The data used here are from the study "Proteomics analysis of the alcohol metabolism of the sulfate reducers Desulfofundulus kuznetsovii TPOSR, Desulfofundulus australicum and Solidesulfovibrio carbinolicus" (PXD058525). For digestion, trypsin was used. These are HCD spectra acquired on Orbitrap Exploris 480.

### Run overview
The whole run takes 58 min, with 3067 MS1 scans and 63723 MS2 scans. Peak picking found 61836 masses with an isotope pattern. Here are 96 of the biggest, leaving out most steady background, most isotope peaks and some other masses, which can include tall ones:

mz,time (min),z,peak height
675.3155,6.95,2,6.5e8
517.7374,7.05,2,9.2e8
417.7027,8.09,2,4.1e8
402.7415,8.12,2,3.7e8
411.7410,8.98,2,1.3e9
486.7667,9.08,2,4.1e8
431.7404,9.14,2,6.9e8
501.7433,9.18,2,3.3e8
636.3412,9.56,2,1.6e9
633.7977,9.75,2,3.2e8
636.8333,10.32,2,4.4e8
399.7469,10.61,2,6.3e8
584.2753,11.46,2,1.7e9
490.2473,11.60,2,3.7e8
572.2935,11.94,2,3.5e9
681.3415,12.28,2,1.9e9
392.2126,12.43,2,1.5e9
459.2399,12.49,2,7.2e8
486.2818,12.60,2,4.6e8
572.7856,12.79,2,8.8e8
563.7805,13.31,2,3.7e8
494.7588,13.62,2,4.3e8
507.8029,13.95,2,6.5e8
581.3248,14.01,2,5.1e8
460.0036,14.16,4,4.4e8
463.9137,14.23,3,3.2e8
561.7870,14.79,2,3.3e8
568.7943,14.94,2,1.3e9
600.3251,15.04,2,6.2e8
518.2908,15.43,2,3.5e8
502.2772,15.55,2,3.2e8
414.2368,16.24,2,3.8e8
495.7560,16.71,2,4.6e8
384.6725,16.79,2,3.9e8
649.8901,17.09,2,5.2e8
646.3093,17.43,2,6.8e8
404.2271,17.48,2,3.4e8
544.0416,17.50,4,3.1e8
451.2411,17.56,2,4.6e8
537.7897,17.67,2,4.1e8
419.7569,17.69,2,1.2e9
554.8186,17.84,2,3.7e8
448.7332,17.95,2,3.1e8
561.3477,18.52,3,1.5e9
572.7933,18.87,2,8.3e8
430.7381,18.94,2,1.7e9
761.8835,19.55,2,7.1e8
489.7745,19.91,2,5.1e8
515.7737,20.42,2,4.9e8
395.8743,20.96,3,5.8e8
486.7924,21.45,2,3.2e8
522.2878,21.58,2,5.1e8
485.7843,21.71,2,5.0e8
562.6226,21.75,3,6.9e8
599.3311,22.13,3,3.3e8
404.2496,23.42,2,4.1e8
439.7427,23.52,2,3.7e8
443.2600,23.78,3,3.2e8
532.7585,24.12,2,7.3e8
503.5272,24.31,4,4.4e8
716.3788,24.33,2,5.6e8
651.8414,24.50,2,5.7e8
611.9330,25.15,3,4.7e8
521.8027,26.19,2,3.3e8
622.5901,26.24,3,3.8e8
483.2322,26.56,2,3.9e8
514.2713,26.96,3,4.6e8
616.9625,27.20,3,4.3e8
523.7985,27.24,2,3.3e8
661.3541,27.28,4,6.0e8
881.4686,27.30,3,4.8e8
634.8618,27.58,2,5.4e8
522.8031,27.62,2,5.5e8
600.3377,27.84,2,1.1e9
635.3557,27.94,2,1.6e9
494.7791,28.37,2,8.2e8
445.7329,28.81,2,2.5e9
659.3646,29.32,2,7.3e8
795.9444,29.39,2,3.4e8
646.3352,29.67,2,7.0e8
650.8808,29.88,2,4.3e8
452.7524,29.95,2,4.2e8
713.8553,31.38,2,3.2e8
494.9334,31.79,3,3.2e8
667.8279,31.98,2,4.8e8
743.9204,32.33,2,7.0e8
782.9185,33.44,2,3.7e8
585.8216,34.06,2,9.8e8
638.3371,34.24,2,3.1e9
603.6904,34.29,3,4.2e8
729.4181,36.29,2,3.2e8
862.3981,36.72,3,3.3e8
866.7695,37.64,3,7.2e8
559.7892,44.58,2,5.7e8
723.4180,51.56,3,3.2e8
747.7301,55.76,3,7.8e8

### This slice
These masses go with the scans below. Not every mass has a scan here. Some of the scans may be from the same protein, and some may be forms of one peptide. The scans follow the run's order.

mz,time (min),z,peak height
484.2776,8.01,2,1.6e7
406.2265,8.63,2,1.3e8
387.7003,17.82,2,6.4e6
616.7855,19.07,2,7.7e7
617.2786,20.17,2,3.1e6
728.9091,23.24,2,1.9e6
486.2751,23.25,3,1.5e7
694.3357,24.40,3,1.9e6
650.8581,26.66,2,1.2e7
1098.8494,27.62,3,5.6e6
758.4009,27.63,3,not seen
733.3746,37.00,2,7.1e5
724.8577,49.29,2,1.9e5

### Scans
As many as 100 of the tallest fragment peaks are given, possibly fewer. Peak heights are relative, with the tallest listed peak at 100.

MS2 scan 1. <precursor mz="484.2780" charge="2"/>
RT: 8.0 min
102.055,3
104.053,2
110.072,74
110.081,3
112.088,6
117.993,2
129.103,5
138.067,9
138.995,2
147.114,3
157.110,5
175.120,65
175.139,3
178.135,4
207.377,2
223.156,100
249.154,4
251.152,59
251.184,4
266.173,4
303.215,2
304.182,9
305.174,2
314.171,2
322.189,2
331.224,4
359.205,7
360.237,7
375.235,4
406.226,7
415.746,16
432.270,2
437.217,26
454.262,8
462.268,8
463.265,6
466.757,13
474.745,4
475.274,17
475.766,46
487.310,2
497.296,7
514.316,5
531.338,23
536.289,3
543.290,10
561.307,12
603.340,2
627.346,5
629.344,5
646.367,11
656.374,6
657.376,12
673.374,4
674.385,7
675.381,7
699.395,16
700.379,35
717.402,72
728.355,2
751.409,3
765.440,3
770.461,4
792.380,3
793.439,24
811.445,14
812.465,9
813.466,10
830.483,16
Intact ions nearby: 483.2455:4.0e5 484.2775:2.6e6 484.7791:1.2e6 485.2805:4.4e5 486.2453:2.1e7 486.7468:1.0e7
Fragment annotation: [(175.120, "y1"), (331.224, "y2"), (432.270, "y3"), (531.338, "y4"), (266.173, "y4²⁺"), (646.367, "y5"), (717.402, "y6"), (359.205, "y6²⁺"), (830.483, "y7"), (415.746, "y7²⁺"), (251.152, "b2"), (322.189, "b3"), (437.217, "b4"), (536.289, "b5"), (793.439, "b7"), (157.110, "y1-H2O"), (514.316, "y4-NH3"), (629.344, "y5-NH3"), (699.395, "y6-H2O"), (700.379, "y6-NH3"), (813.466, "y7-NH3"), (304.182, "b3-H2O"), (223.156, "a2"), (765.440, "a7"), (475.274, "parent-H2O²⁺"), (475.766, "parent-NH3²⁺"), (110.072, "immonium H"), (112.088, "immonium R-NH3")]
Match: HIADVTRR, 99%

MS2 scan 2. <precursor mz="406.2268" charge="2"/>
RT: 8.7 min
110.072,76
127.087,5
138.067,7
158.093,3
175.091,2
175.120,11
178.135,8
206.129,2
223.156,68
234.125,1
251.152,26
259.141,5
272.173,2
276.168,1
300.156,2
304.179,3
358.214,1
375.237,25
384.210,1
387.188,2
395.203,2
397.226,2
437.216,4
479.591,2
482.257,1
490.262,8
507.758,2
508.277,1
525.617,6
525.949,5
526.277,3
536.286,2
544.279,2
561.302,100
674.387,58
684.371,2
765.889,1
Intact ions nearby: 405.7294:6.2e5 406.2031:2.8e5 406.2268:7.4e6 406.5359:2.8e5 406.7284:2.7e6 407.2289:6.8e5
Relative to scan 1, this peptide measures about 156.10 Da lighter. The peaks in common include scan 1's b2, b4, b5 and y1. Shifted by that mass: that scan's y3 to 276.168 (y2 here), y4 to 375.237 (y3 here), y5 to 490.262 (y4 here), y6 to 561.302 (y5 here), y7 to 674.387 (y6 here).
Fragment annotation: [(175.120, "y1"), (276.168, "y2"), (375.237, "y3"), (490.262, "y4"), (561.302, "y5"), (674.387, "y6"), (251.152, "b2"), (437.216, "b4"), (536.286, "b5"), (158.093, "y1-NH3"), (259.141, "y2-NH3"), (358.214, "y3-NH3"), (544.279, "y5-NH3"), (304.179, "b3-H2O"), (223.156, "a2"), (397.226, "parent-H2O²⁺"), (300.156, "int. IAD"), (387.188, "int. ADVT"), (110.072, "immonium H")]
Match: HIADVTR, 99%

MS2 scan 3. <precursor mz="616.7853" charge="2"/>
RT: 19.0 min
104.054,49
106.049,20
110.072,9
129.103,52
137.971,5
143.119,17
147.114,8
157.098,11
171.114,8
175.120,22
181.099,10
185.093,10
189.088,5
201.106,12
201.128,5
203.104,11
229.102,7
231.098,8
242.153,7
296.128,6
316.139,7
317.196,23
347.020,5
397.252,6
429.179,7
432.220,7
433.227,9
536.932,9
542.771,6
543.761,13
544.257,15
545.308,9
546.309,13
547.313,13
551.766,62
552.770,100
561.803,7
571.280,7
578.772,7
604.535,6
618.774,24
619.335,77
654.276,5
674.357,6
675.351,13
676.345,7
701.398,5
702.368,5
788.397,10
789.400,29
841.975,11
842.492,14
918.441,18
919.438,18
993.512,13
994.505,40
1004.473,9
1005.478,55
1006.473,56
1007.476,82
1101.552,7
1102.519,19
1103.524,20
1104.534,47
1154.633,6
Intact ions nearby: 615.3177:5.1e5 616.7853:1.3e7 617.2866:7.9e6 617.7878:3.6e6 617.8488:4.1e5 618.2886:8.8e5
Fragment annotation: [(175.120, "y1"), (317.196, "y3"), (432.220, "y4"), (545.308, "y5"), (674.357, "y6"), (788.397, "y7"), (1004.473, "y9"), (229.102, "b2"), (316.139, "b3"), (201.106, "a2"), (104.054, "immonium M")]
Match: MPSENELDAAR, 90%

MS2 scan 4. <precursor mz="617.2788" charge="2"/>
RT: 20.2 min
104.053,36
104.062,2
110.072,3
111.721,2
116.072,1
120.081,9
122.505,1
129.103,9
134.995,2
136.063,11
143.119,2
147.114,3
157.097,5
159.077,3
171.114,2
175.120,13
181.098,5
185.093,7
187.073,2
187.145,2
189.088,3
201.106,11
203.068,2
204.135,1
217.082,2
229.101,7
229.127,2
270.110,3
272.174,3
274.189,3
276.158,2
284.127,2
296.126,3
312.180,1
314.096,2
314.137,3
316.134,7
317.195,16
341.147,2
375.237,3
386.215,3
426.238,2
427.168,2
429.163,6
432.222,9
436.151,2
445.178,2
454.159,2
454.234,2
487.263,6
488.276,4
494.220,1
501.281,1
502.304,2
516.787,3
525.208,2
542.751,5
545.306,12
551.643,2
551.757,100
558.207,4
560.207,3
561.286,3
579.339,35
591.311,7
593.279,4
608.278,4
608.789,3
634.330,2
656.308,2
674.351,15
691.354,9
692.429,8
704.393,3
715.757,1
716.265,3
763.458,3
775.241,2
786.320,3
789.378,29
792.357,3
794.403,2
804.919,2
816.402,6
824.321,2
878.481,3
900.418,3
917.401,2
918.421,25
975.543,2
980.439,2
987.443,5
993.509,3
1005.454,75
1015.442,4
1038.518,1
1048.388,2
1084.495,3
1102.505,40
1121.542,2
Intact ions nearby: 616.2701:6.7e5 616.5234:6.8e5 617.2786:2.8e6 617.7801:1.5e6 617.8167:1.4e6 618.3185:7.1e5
Against scan 3, the neutral mass is about 0.99 Da heavier. Shared peaks include scan 3's b2, b3, y1, y3, y4, y5 and y6. Shifted by that mass: scan 3's y7 to 789.378, y9 to 1005.454.
Fragment annotation: [(175.120, "y1"), (317.195, "y3"), (432.222, "y4"), (545.306, "y5"), (674.351, "y6"), (789.378, "y7"), (918.421, "y8"), (1005.454, "y9"), (1102.505, "y10"), (551.757, "y10²⁺"), (229.101, "b2"), (316.134, "b3"), (445.178, "b4"), (560.207, "b5"), (900.418, "y8-H2O"), (987.443, "y9-H2O"), (494.220, "y9-H2O²⁺"), (1084.495, "y10-H2O"), (542.751, "y10-H2O²⁺"), (427.168, "b4-H2O"), (201.106, "a2"), (608.278, "parent-H2O²⁺"), (157.097, "int. PS-CO"), (159.077, "int. DA-CO"), (185.093, "int. PS"), (187.073, "int. DA"), (189.088, "int. SE-CO"), (217.082, "int. SE"), (296.126, "int. PSE-H2O"), (314.137, "int. PSE"), (429.163, "int. PSEN(+0.98)"), (558.207, "int. PSEN(+0.98)E"), (104.053, "immonium M")]
Match: MPSEN(+0.98)ELDAAR, 99%

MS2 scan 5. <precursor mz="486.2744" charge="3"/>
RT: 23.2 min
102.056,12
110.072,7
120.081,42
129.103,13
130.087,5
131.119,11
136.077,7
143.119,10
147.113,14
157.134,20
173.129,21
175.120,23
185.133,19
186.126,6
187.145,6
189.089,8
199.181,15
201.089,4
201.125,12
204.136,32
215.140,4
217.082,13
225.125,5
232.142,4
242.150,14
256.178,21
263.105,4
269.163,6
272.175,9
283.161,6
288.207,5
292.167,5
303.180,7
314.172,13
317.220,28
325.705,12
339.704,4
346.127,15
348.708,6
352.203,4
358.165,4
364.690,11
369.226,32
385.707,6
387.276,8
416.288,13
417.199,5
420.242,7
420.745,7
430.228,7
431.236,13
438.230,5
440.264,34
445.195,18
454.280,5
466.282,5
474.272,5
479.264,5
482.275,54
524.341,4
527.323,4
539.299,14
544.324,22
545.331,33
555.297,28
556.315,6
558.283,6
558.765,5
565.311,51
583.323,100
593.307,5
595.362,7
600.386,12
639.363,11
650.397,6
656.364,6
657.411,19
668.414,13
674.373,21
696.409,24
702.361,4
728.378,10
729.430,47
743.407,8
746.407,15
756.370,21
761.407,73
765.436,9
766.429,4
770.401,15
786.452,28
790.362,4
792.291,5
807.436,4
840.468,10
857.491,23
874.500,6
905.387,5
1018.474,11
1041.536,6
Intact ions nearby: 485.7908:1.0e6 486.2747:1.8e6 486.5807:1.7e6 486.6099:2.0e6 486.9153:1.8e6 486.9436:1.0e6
Fragment annotation: [(147.113, "y1"), (204.136, "y2"), (317.220, "y3"), (416.288, "y4"), (545.331, "y5"), (674.373, "y6"), (761.407, "y7"), (874.500, "y8"), (256.178, "b2"), (482.275, "b4"), (583.323, "b5"), (292.167, "b5²⁺"), (696.409, "b6"), (348.708, "b6²⁺"), (1041.536, "b9"), (129.103, "y1-H2O"), (130.087, "y1-NH3"), (186.126, "y2-H2O"), (527.323, "y5-H2O"), (656.364, "y6-H2O"), (479.264, "y9-H2O²⁺"), (120.081, "b2-NH3²⁺"), (565.311, "b5-H2O"), (283.161, "b5-H2O²⁺"), (339.704, "b6-H2O²⁺"), (765.436, "b7-H2O"), (454.280, "a4"), (668.414, "a6"), (346.127, "int. SEE"), (358.165, "int. EEV"), (445.195, "int. SEEV"), (102.056, "immonium E")]
Match: RVPETLSEEVIGK, 99%
Probably co-isolated: LAELLQAGR, 2+, precursor 485.79. Ions: y1 175.120, y2 232.142, y3 303.180, b3 314.172, y4 431.236, y5 544.324, y6 657.411, y7 786.452, y8 857.491

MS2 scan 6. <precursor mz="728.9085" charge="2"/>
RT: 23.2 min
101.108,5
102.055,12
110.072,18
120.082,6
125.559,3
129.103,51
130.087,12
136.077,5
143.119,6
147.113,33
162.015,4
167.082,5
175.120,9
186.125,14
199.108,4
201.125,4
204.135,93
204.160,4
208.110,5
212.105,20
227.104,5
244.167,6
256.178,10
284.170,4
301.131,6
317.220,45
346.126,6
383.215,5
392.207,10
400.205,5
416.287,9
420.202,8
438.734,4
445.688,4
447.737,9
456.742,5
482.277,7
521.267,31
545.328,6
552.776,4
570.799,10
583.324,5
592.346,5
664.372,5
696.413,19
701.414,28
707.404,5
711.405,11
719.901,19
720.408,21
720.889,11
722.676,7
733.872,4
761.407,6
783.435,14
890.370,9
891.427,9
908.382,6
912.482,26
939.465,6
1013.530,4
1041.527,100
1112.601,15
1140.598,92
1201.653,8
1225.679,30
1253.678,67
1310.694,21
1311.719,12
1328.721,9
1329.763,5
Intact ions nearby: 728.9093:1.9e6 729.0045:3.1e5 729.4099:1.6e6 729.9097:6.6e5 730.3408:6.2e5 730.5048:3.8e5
The same neutral mass as scan 5, in a different charge state and at about the same time. Recurring here: scan 5's b6, b9, y1, y2, y3, y4, y5 and y7.
Fragment annotation: [(147.113, "y1"), (204.135, "y2"), (317.220, "y3"), (416.287, "y4"), (545.328, "y5"), (761.407, "y7"), (1201.653, "y11"), (256.178, "b2"), (482.277, "b4"), (583.324, "b5"), (696.413, "b6"), (783.435, "b7"), (912.482, "b8"), (456.742, "b8²⁺"), (1041.527, "b9"), (521.267, "b9²⁺"), (1140.598, "b10"), (570.799, "b10²⁺"), (1253.678, "b11"), (1310.694, "b12"), (129.103, "y1-H2O"), (130.087, "y1-NH3"), (186.125, "y2-H2O"), (383.215, "b7-H2O²⁺"), (447.737, "b8-H2O²⁺"), (1013.530, "a9"), (1112.601, "a10"), (1225.679, "a11"), (719.901, "parent-H2O²⁺"), (199.108, "int. PE-CO"), (201.125, "int. LS"), (227.104, "int. PE"), (346.126, "int. SEE"), (101.108, "immonium K"), (102.055, "immonium E"), (720.408, "parent-H2O²⁺ M+1")]
Match: RVPETLSEEVIGK, 99%

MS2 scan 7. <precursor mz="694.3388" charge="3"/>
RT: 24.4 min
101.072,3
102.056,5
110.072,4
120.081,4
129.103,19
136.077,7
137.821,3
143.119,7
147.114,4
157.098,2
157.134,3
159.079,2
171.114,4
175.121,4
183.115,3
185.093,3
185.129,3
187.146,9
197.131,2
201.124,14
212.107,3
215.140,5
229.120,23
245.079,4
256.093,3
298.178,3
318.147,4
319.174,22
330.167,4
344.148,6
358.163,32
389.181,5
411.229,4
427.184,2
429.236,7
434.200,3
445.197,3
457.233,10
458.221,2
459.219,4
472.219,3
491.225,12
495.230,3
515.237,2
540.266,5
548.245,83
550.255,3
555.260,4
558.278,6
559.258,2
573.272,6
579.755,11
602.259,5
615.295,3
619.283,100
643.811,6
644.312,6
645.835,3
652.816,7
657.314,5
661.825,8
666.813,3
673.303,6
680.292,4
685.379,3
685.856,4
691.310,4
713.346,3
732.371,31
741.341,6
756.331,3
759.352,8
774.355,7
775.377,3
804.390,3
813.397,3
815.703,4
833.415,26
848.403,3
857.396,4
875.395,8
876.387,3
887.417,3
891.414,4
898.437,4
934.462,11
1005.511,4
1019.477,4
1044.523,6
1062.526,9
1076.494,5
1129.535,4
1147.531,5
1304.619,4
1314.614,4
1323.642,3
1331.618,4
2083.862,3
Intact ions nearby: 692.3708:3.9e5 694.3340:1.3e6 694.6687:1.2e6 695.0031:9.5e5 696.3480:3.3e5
Fragment annotation: [(175.121, "y1"), (319.174, "y3"), (434.200, "y4"), (491.225, "y5"), (548.245, "y6"), (619.283, "y7"), (732.371, "y8"), (833.415, "y9"), (934.462, "y10"), (1005.511, "y11"), (1062.526, "y12"), (661.825, "y14²⁺"), (229.120, "b2"), (358.163, "b3"), (457.233, "b4"), (558.278, "b5"), (615.295, "b6"), (759.352, "b8"), (1019.477, "b10"), (1076.494, "b11"), (1147.531, "b12"), (602.259, "y7-NH3"), (459.219, "y10-NH3²⁺"), (1044.523, "y12-H2O"), (1304.619, "y14-H2O"), (652.816, "y14-H2O²⁺"), (540.266, "b5-H2O"), (741.341, "b8-H2O"), (1129.535, "b12-H2O"), (1331.618, "b14-H2O"), (201.124, "a2"), (330.167, "a3"), (429.236, "a4"), (157.098, "int. SP-CO"), (157.134, "int. IA-CO"), (159.079, "int. TG"), (185.093, "int. SP"), (185.129, "int. IA"), (187.146, "int. TI-CO"), (197.131, "int. TI-H2O"), (215.140, "int. TI"), (245.079, "int. DE"), (318.147, "int. PYG"), (344.148, "int. DEV"), (389.181, "int. PYGA"), (445.197, "int. DEVT"), (102.056, "immonium E"), (136.077, "immonium Y")]
Match: LDEVTGGSPYGATTIAGGDGSR, 99%

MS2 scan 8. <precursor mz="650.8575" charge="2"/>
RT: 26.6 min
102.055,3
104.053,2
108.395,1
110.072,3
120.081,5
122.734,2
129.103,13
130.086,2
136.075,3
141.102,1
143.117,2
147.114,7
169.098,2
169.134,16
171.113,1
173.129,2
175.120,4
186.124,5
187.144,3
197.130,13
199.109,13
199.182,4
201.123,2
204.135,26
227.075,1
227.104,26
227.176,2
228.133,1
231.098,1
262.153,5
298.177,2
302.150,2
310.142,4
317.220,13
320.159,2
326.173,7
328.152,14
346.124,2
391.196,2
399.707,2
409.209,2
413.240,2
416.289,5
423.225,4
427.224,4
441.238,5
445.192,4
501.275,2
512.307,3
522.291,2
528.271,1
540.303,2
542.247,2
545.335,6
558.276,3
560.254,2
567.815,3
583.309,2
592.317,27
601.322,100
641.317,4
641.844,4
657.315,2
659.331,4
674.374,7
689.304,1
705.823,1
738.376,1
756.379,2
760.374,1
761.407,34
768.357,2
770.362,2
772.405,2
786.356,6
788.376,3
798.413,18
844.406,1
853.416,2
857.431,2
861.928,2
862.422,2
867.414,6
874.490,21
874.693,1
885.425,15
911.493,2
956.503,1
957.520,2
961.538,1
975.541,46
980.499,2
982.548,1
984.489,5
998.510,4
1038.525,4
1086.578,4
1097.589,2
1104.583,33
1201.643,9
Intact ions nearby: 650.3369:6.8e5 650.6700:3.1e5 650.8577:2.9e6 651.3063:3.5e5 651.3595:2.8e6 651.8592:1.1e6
Relative to scan 5, the neutral mass is about 156.10 Da lighter. Shared peaks include that scan's y1, y2, y3, y4, y5, y6, y7 and y8. Shifted by that mass: scan 5's b4 to 326.173 (b3 here), b5 to 427.224 (b4 here), b6 to 540.303 (b5 here), b9 to 885.425 (b8 here).
Fragment annotation: [(147.114, "y1"), (204.135, "y2"), (317.220, "y3"), (416.289, "y4"), (545.335, "y5"), (674.374, "y6"), (761.407, "y7"), (874.490, "y8"), (975.541, "y9"), (1104.583, "y10"), (1201.643, "y11"), (601.322, "y11²⁺"), (197.130, "b2"), (326.173, "b3"), (427.224, "b4"), (540.303, "b5"), (756.379, "b7"), (885.425, "b8"), (984.489, "b9"), (129.103, "y1-H2O"), (130.086, "y1-NH3"), (186.124, "y2-H2O"), (1086.578, "y10-H2O"), (592.317, "y11-H2O²⁺"), (409.209, "b4-H2O"), (522.291, "b5-H2O"), (738.376, "b7-H2O"), (867.414, "b8-H2O"), (169.134, "a2"), (298.177, "a3"), (512.307, "a5"), (857.431, "a8"), (956.503, "a9"), (143.117, "int. IG-CO"), (171.113, "int. IG"), (173.129, "int. LS-CO"), (199.109, "int. PE-CO"), (201.123, "int. LS"), (227.104, "int. PE"), (231.098, "int. ET"), (310.142, "int. PET-H2O"), (328.152, "int. PET"), (346.124, "int. SEE"), (441.238, "int. PETL"), (445.192, "int. SEEV"), (528.271, "int. PETLS"), (657.315, "int. PETLSE"), (102.055, "immonium E")]
Match: VPETLSEEVIGK, 99%

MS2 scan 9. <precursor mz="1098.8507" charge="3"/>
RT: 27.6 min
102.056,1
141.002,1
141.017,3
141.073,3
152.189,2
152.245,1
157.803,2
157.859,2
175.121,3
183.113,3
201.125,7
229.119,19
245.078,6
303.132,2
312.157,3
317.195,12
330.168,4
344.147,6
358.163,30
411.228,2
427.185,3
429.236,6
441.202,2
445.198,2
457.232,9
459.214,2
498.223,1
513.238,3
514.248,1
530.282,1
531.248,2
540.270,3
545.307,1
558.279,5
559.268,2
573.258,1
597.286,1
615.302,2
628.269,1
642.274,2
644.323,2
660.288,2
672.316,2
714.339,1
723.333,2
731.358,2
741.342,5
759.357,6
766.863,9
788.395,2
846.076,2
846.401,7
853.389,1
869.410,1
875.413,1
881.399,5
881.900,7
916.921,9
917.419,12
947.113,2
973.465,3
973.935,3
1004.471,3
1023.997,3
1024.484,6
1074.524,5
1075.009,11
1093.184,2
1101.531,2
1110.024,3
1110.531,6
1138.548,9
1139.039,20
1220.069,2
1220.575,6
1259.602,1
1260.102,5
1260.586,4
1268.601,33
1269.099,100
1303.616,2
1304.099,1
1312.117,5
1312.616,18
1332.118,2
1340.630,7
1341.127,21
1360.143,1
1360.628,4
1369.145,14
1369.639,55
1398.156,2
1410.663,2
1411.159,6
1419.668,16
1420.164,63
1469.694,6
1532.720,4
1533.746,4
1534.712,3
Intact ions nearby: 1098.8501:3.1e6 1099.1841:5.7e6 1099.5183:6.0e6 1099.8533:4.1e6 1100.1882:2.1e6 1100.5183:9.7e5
Against scan 7, this peptide measures about 1213.54 Da heavier. The peaks in common include that scan's b2, b3, b4, b5, b6, b8 and y1. Shifted by that mass, divided by the ion's charge: scan 7's y3 to 1532.720 (y14 here), y14²⁺ to 1268.601 (y25²⁺ here).
Fragment annotation: [(175.121, "y1"), (317.195, "y3"), (545.307, "y5"), (788.395, "y7"), (1004.471, "y9"), (1101.531, "y10"), (1532.720, "y14"), (766.863, "y14²⁺"), (881.399, "y17²⁺"), (916.921, "y18²⁺"), (973.465, "y19²⁺"), (1023.997, "y20²⁺"), (1074.524, "y21²⁺"), (1110.024, "y22²⁺"), (1138.548, "y23²⁺"), (1220.069, "y24²⁺"), (1268.601, "y25²⁺"), (1312.117, "y26²⁺"), (1340.630, "y27²⁺"), (1369.145, "y28²⁺"), (1419.668, "y29²⁺"), (229.119, "b2"), (358.163, "b3"), (457.232, "b4"), (558.279, "b5"), (615.302, "b6"), (672.316, "b7"), (759.357, "b8"), (1533.746, "b16"), (1259.602, "y25-H2O²⁺"), (1260.102, "y25-NH3²⁺"), (1303.616, "y26-NH3²⁺"), (1332.118, "y27-NH3²⁺"), (1360.143, "y28-H2O²⁺"), (1360.628, "y28-NH3²⁺"), (1410.663, "y29-H2O²⁺"), (1411.159, "y29-NH3²⁺"), (540.270, "b5-H2O"), (597.286, "b6-H2O"), (741.342, "b8-H2O"), (201.125, "a2"), (330.168, "a3"), (429.236, "a4"), (530.282, "a5"), (731.358, "a8"), (1093.184, "parent-NH3³⁺"), (245.078, "int. DE"), (303.132, "int. TGGS"), (344.147, "int. DEV"), (445.198, "int. DEVT"), (102.056, "immonium E"), (881.900, "y17²⁺ M+1"), (917.419, "y18²⁺ M+1"), (1110.531, "y22²⁺ M+1"), (1341.127, "y27²⁺ M+1")]
Match: LDEVTGGSPYGATTIAGGDGSRMPSENELDAAR, 99%

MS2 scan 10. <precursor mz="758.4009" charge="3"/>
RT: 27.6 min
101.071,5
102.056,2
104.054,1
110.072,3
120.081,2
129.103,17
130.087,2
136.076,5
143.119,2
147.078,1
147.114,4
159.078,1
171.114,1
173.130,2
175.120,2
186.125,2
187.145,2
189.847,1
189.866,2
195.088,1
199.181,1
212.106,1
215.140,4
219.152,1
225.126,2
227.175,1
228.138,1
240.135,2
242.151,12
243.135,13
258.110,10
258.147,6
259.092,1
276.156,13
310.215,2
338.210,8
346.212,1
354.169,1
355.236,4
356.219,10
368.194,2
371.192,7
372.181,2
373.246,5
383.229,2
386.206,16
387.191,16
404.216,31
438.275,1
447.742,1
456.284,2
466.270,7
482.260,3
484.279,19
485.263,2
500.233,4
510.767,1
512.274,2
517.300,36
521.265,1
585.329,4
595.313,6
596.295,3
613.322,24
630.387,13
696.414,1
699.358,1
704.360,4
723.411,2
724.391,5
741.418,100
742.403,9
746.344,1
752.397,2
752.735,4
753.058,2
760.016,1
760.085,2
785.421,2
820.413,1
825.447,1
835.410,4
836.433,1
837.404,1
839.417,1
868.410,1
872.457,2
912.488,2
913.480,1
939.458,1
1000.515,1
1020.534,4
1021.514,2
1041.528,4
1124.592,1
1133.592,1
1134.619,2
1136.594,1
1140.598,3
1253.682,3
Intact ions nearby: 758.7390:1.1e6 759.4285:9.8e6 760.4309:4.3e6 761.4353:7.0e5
Compared with scan 6, this peptide measures about 816.38 Da heavier. The peaks in common include that scan's b6, b8, b9, b9²⁺, b10, b11 and y1. Moved by the same mass: scan 6's y2 to 1020.534 (y10 here), y3 to 1133.592 (y11 here).
Fragment annotation: [(147.114, "y1"), (346.212, "y3"), (704.360, "y7"), (835.410, "y8"), (482.260, "y9²⁺"), (1020.534, "y10"), (510.767, "y10²⁺"), (1133.592, "y11"), (696.414, "b6"), (912.488, "b8"), (1041.528, "b9"), (521.265, "b9²⁺"), (1140.598, "b10"), (1253.682, "b11"), (785.421, "b14²⁺"), (129.103, "y1-H2O"), (130.087, "y1-NH3"), (258.147, "y2-NH3"), (1000.515, "y19-H2O²⁺"), (120.081, "b2-NH3²⁺"), (447.742, "b8-H2O²⁺"), (752.397, "parent-H2O³⁺"), (752.735, "parent-NH3³⁺"), (101.071, "immonium Q"), (102.056, "immonium E"), (104.054, "immonium M")]
Match: RVPETLSEEVIGKMGATEAQK, 90%

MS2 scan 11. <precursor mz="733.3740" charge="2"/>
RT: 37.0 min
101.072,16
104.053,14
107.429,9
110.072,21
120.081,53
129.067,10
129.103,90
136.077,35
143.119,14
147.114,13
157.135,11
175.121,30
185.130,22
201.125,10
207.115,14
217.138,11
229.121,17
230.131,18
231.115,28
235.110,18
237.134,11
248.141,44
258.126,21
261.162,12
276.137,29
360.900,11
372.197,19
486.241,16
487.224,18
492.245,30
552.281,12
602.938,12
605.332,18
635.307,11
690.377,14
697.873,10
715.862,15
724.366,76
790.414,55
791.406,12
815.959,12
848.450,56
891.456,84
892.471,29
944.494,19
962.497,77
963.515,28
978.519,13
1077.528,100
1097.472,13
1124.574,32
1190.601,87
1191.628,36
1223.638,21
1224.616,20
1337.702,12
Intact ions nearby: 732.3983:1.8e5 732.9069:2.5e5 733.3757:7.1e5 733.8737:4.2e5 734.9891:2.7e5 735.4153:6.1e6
Fragment annotation: [(175.121, "y1"), (492.245, "y3"), (605.332, "y4"), (790.414, "y6"), (891.456, "y7"), (962.497, "y8"), (1077.528, "y9"), (1190.601, "y10"), (1337.702, "y11"), (276.137, "b2"), (944.494, "y8-H2O"), (258.126, "b2-H2O"), (372.197, "b3-NH3"), (486.241, "b4-H2O"), (487.224, "b4-NH3"), (101.072, "a1"), (248.141, "a2"), (724.366, "parent-H2O²⁺"), (201.125, "int. LD-CO"), (229.121, "int. LD"), (261.162, "int. FL"), (104.053, "immonium M"), (120.081, "immonium F")]
Match: QFLDATGQIWMR, 99%

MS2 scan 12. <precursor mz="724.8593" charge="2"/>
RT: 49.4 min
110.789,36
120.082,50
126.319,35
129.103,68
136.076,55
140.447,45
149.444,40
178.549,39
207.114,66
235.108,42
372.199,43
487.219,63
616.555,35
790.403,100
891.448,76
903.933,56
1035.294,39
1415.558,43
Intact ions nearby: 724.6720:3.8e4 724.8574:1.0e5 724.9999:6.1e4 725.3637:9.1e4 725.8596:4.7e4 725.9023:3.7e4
Fragment annotation: [(790.403, "y6"), (891.448, "y7"), (372.199, "b3"), (487.219, "b4"), (120.082, "immonium F")]
Match: (-17.03)-QFLDATGQIWMR, 90%

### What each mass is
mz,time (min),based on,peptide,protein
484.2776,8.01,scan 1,HIADVTRR,NAD(P)H dehydrogenase (quinone) (A0A4P6HL79)
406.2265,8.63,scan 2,HIADVTR,NAD(P)H dehydrogenase (quinone) (A0A4P6HL79)
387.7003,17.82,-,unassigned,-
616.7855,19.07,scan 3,MPSENELDAAR,NAD(P)H dehydrogenase (quinone) (A0A4P6HL79)
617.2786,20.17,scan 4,MPSEN(+0.98)ELDAAR,NAD(P)H dehydrogenase (quinone) (A0A4P6HL79)
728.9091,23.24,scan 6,RVPETLSEEVIGK,NAD(P)H dehydrogenase (quinone) (A0A4P6HL79)
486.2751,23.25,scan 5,RVPETLSEEVIGK,NAD(P)H dehydrogenase (quinone) (A0A4P6HL79)
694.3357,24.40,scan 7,LDEVTGGSPYGATTIAGGDGSR,NAD(P)H dehydrogenase (quinone) (A0A4P6HL79)
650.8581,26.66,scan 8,VPETLSEEVIGK,NAD(P)H dehydrogenase (quinone) (A0A4P6HL79)
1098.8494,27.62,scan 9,LDEVTGGSPYGATTIAGGDGSRMPSENELDAAR,NAD(P)H dehydrogenase (quinone) (A0A4P6HL79)
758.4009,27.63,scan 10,RVPETLSEEVIGKMGATEAQK,NAD(P)H dehydrogenase (quinone) (A0A4P6HL79)
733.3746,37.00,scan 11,QFLDATGQIWMR,NAD(P)H dehydrogenase (quinone) (A0A4P6HL79)
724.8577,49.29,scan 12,(-17.03)-QFLDATGQIWMR,NAD(P)H dehydrogenase (quinone) (A0A4P6HL79)

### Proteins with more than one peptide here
- Scans 1, 2, 3, 4, 5, 6, 7, 8, 9, 10, 11 and 12: 9 peptides of NAD(P)H dehydrogenase (quinone) (C3Y92_00660, A0A4P6HL79, Solidesulfovibrio carbinolicus). These scans cover residues 37-57, 93-104, 156-188 and 193-200 of its 203 residues.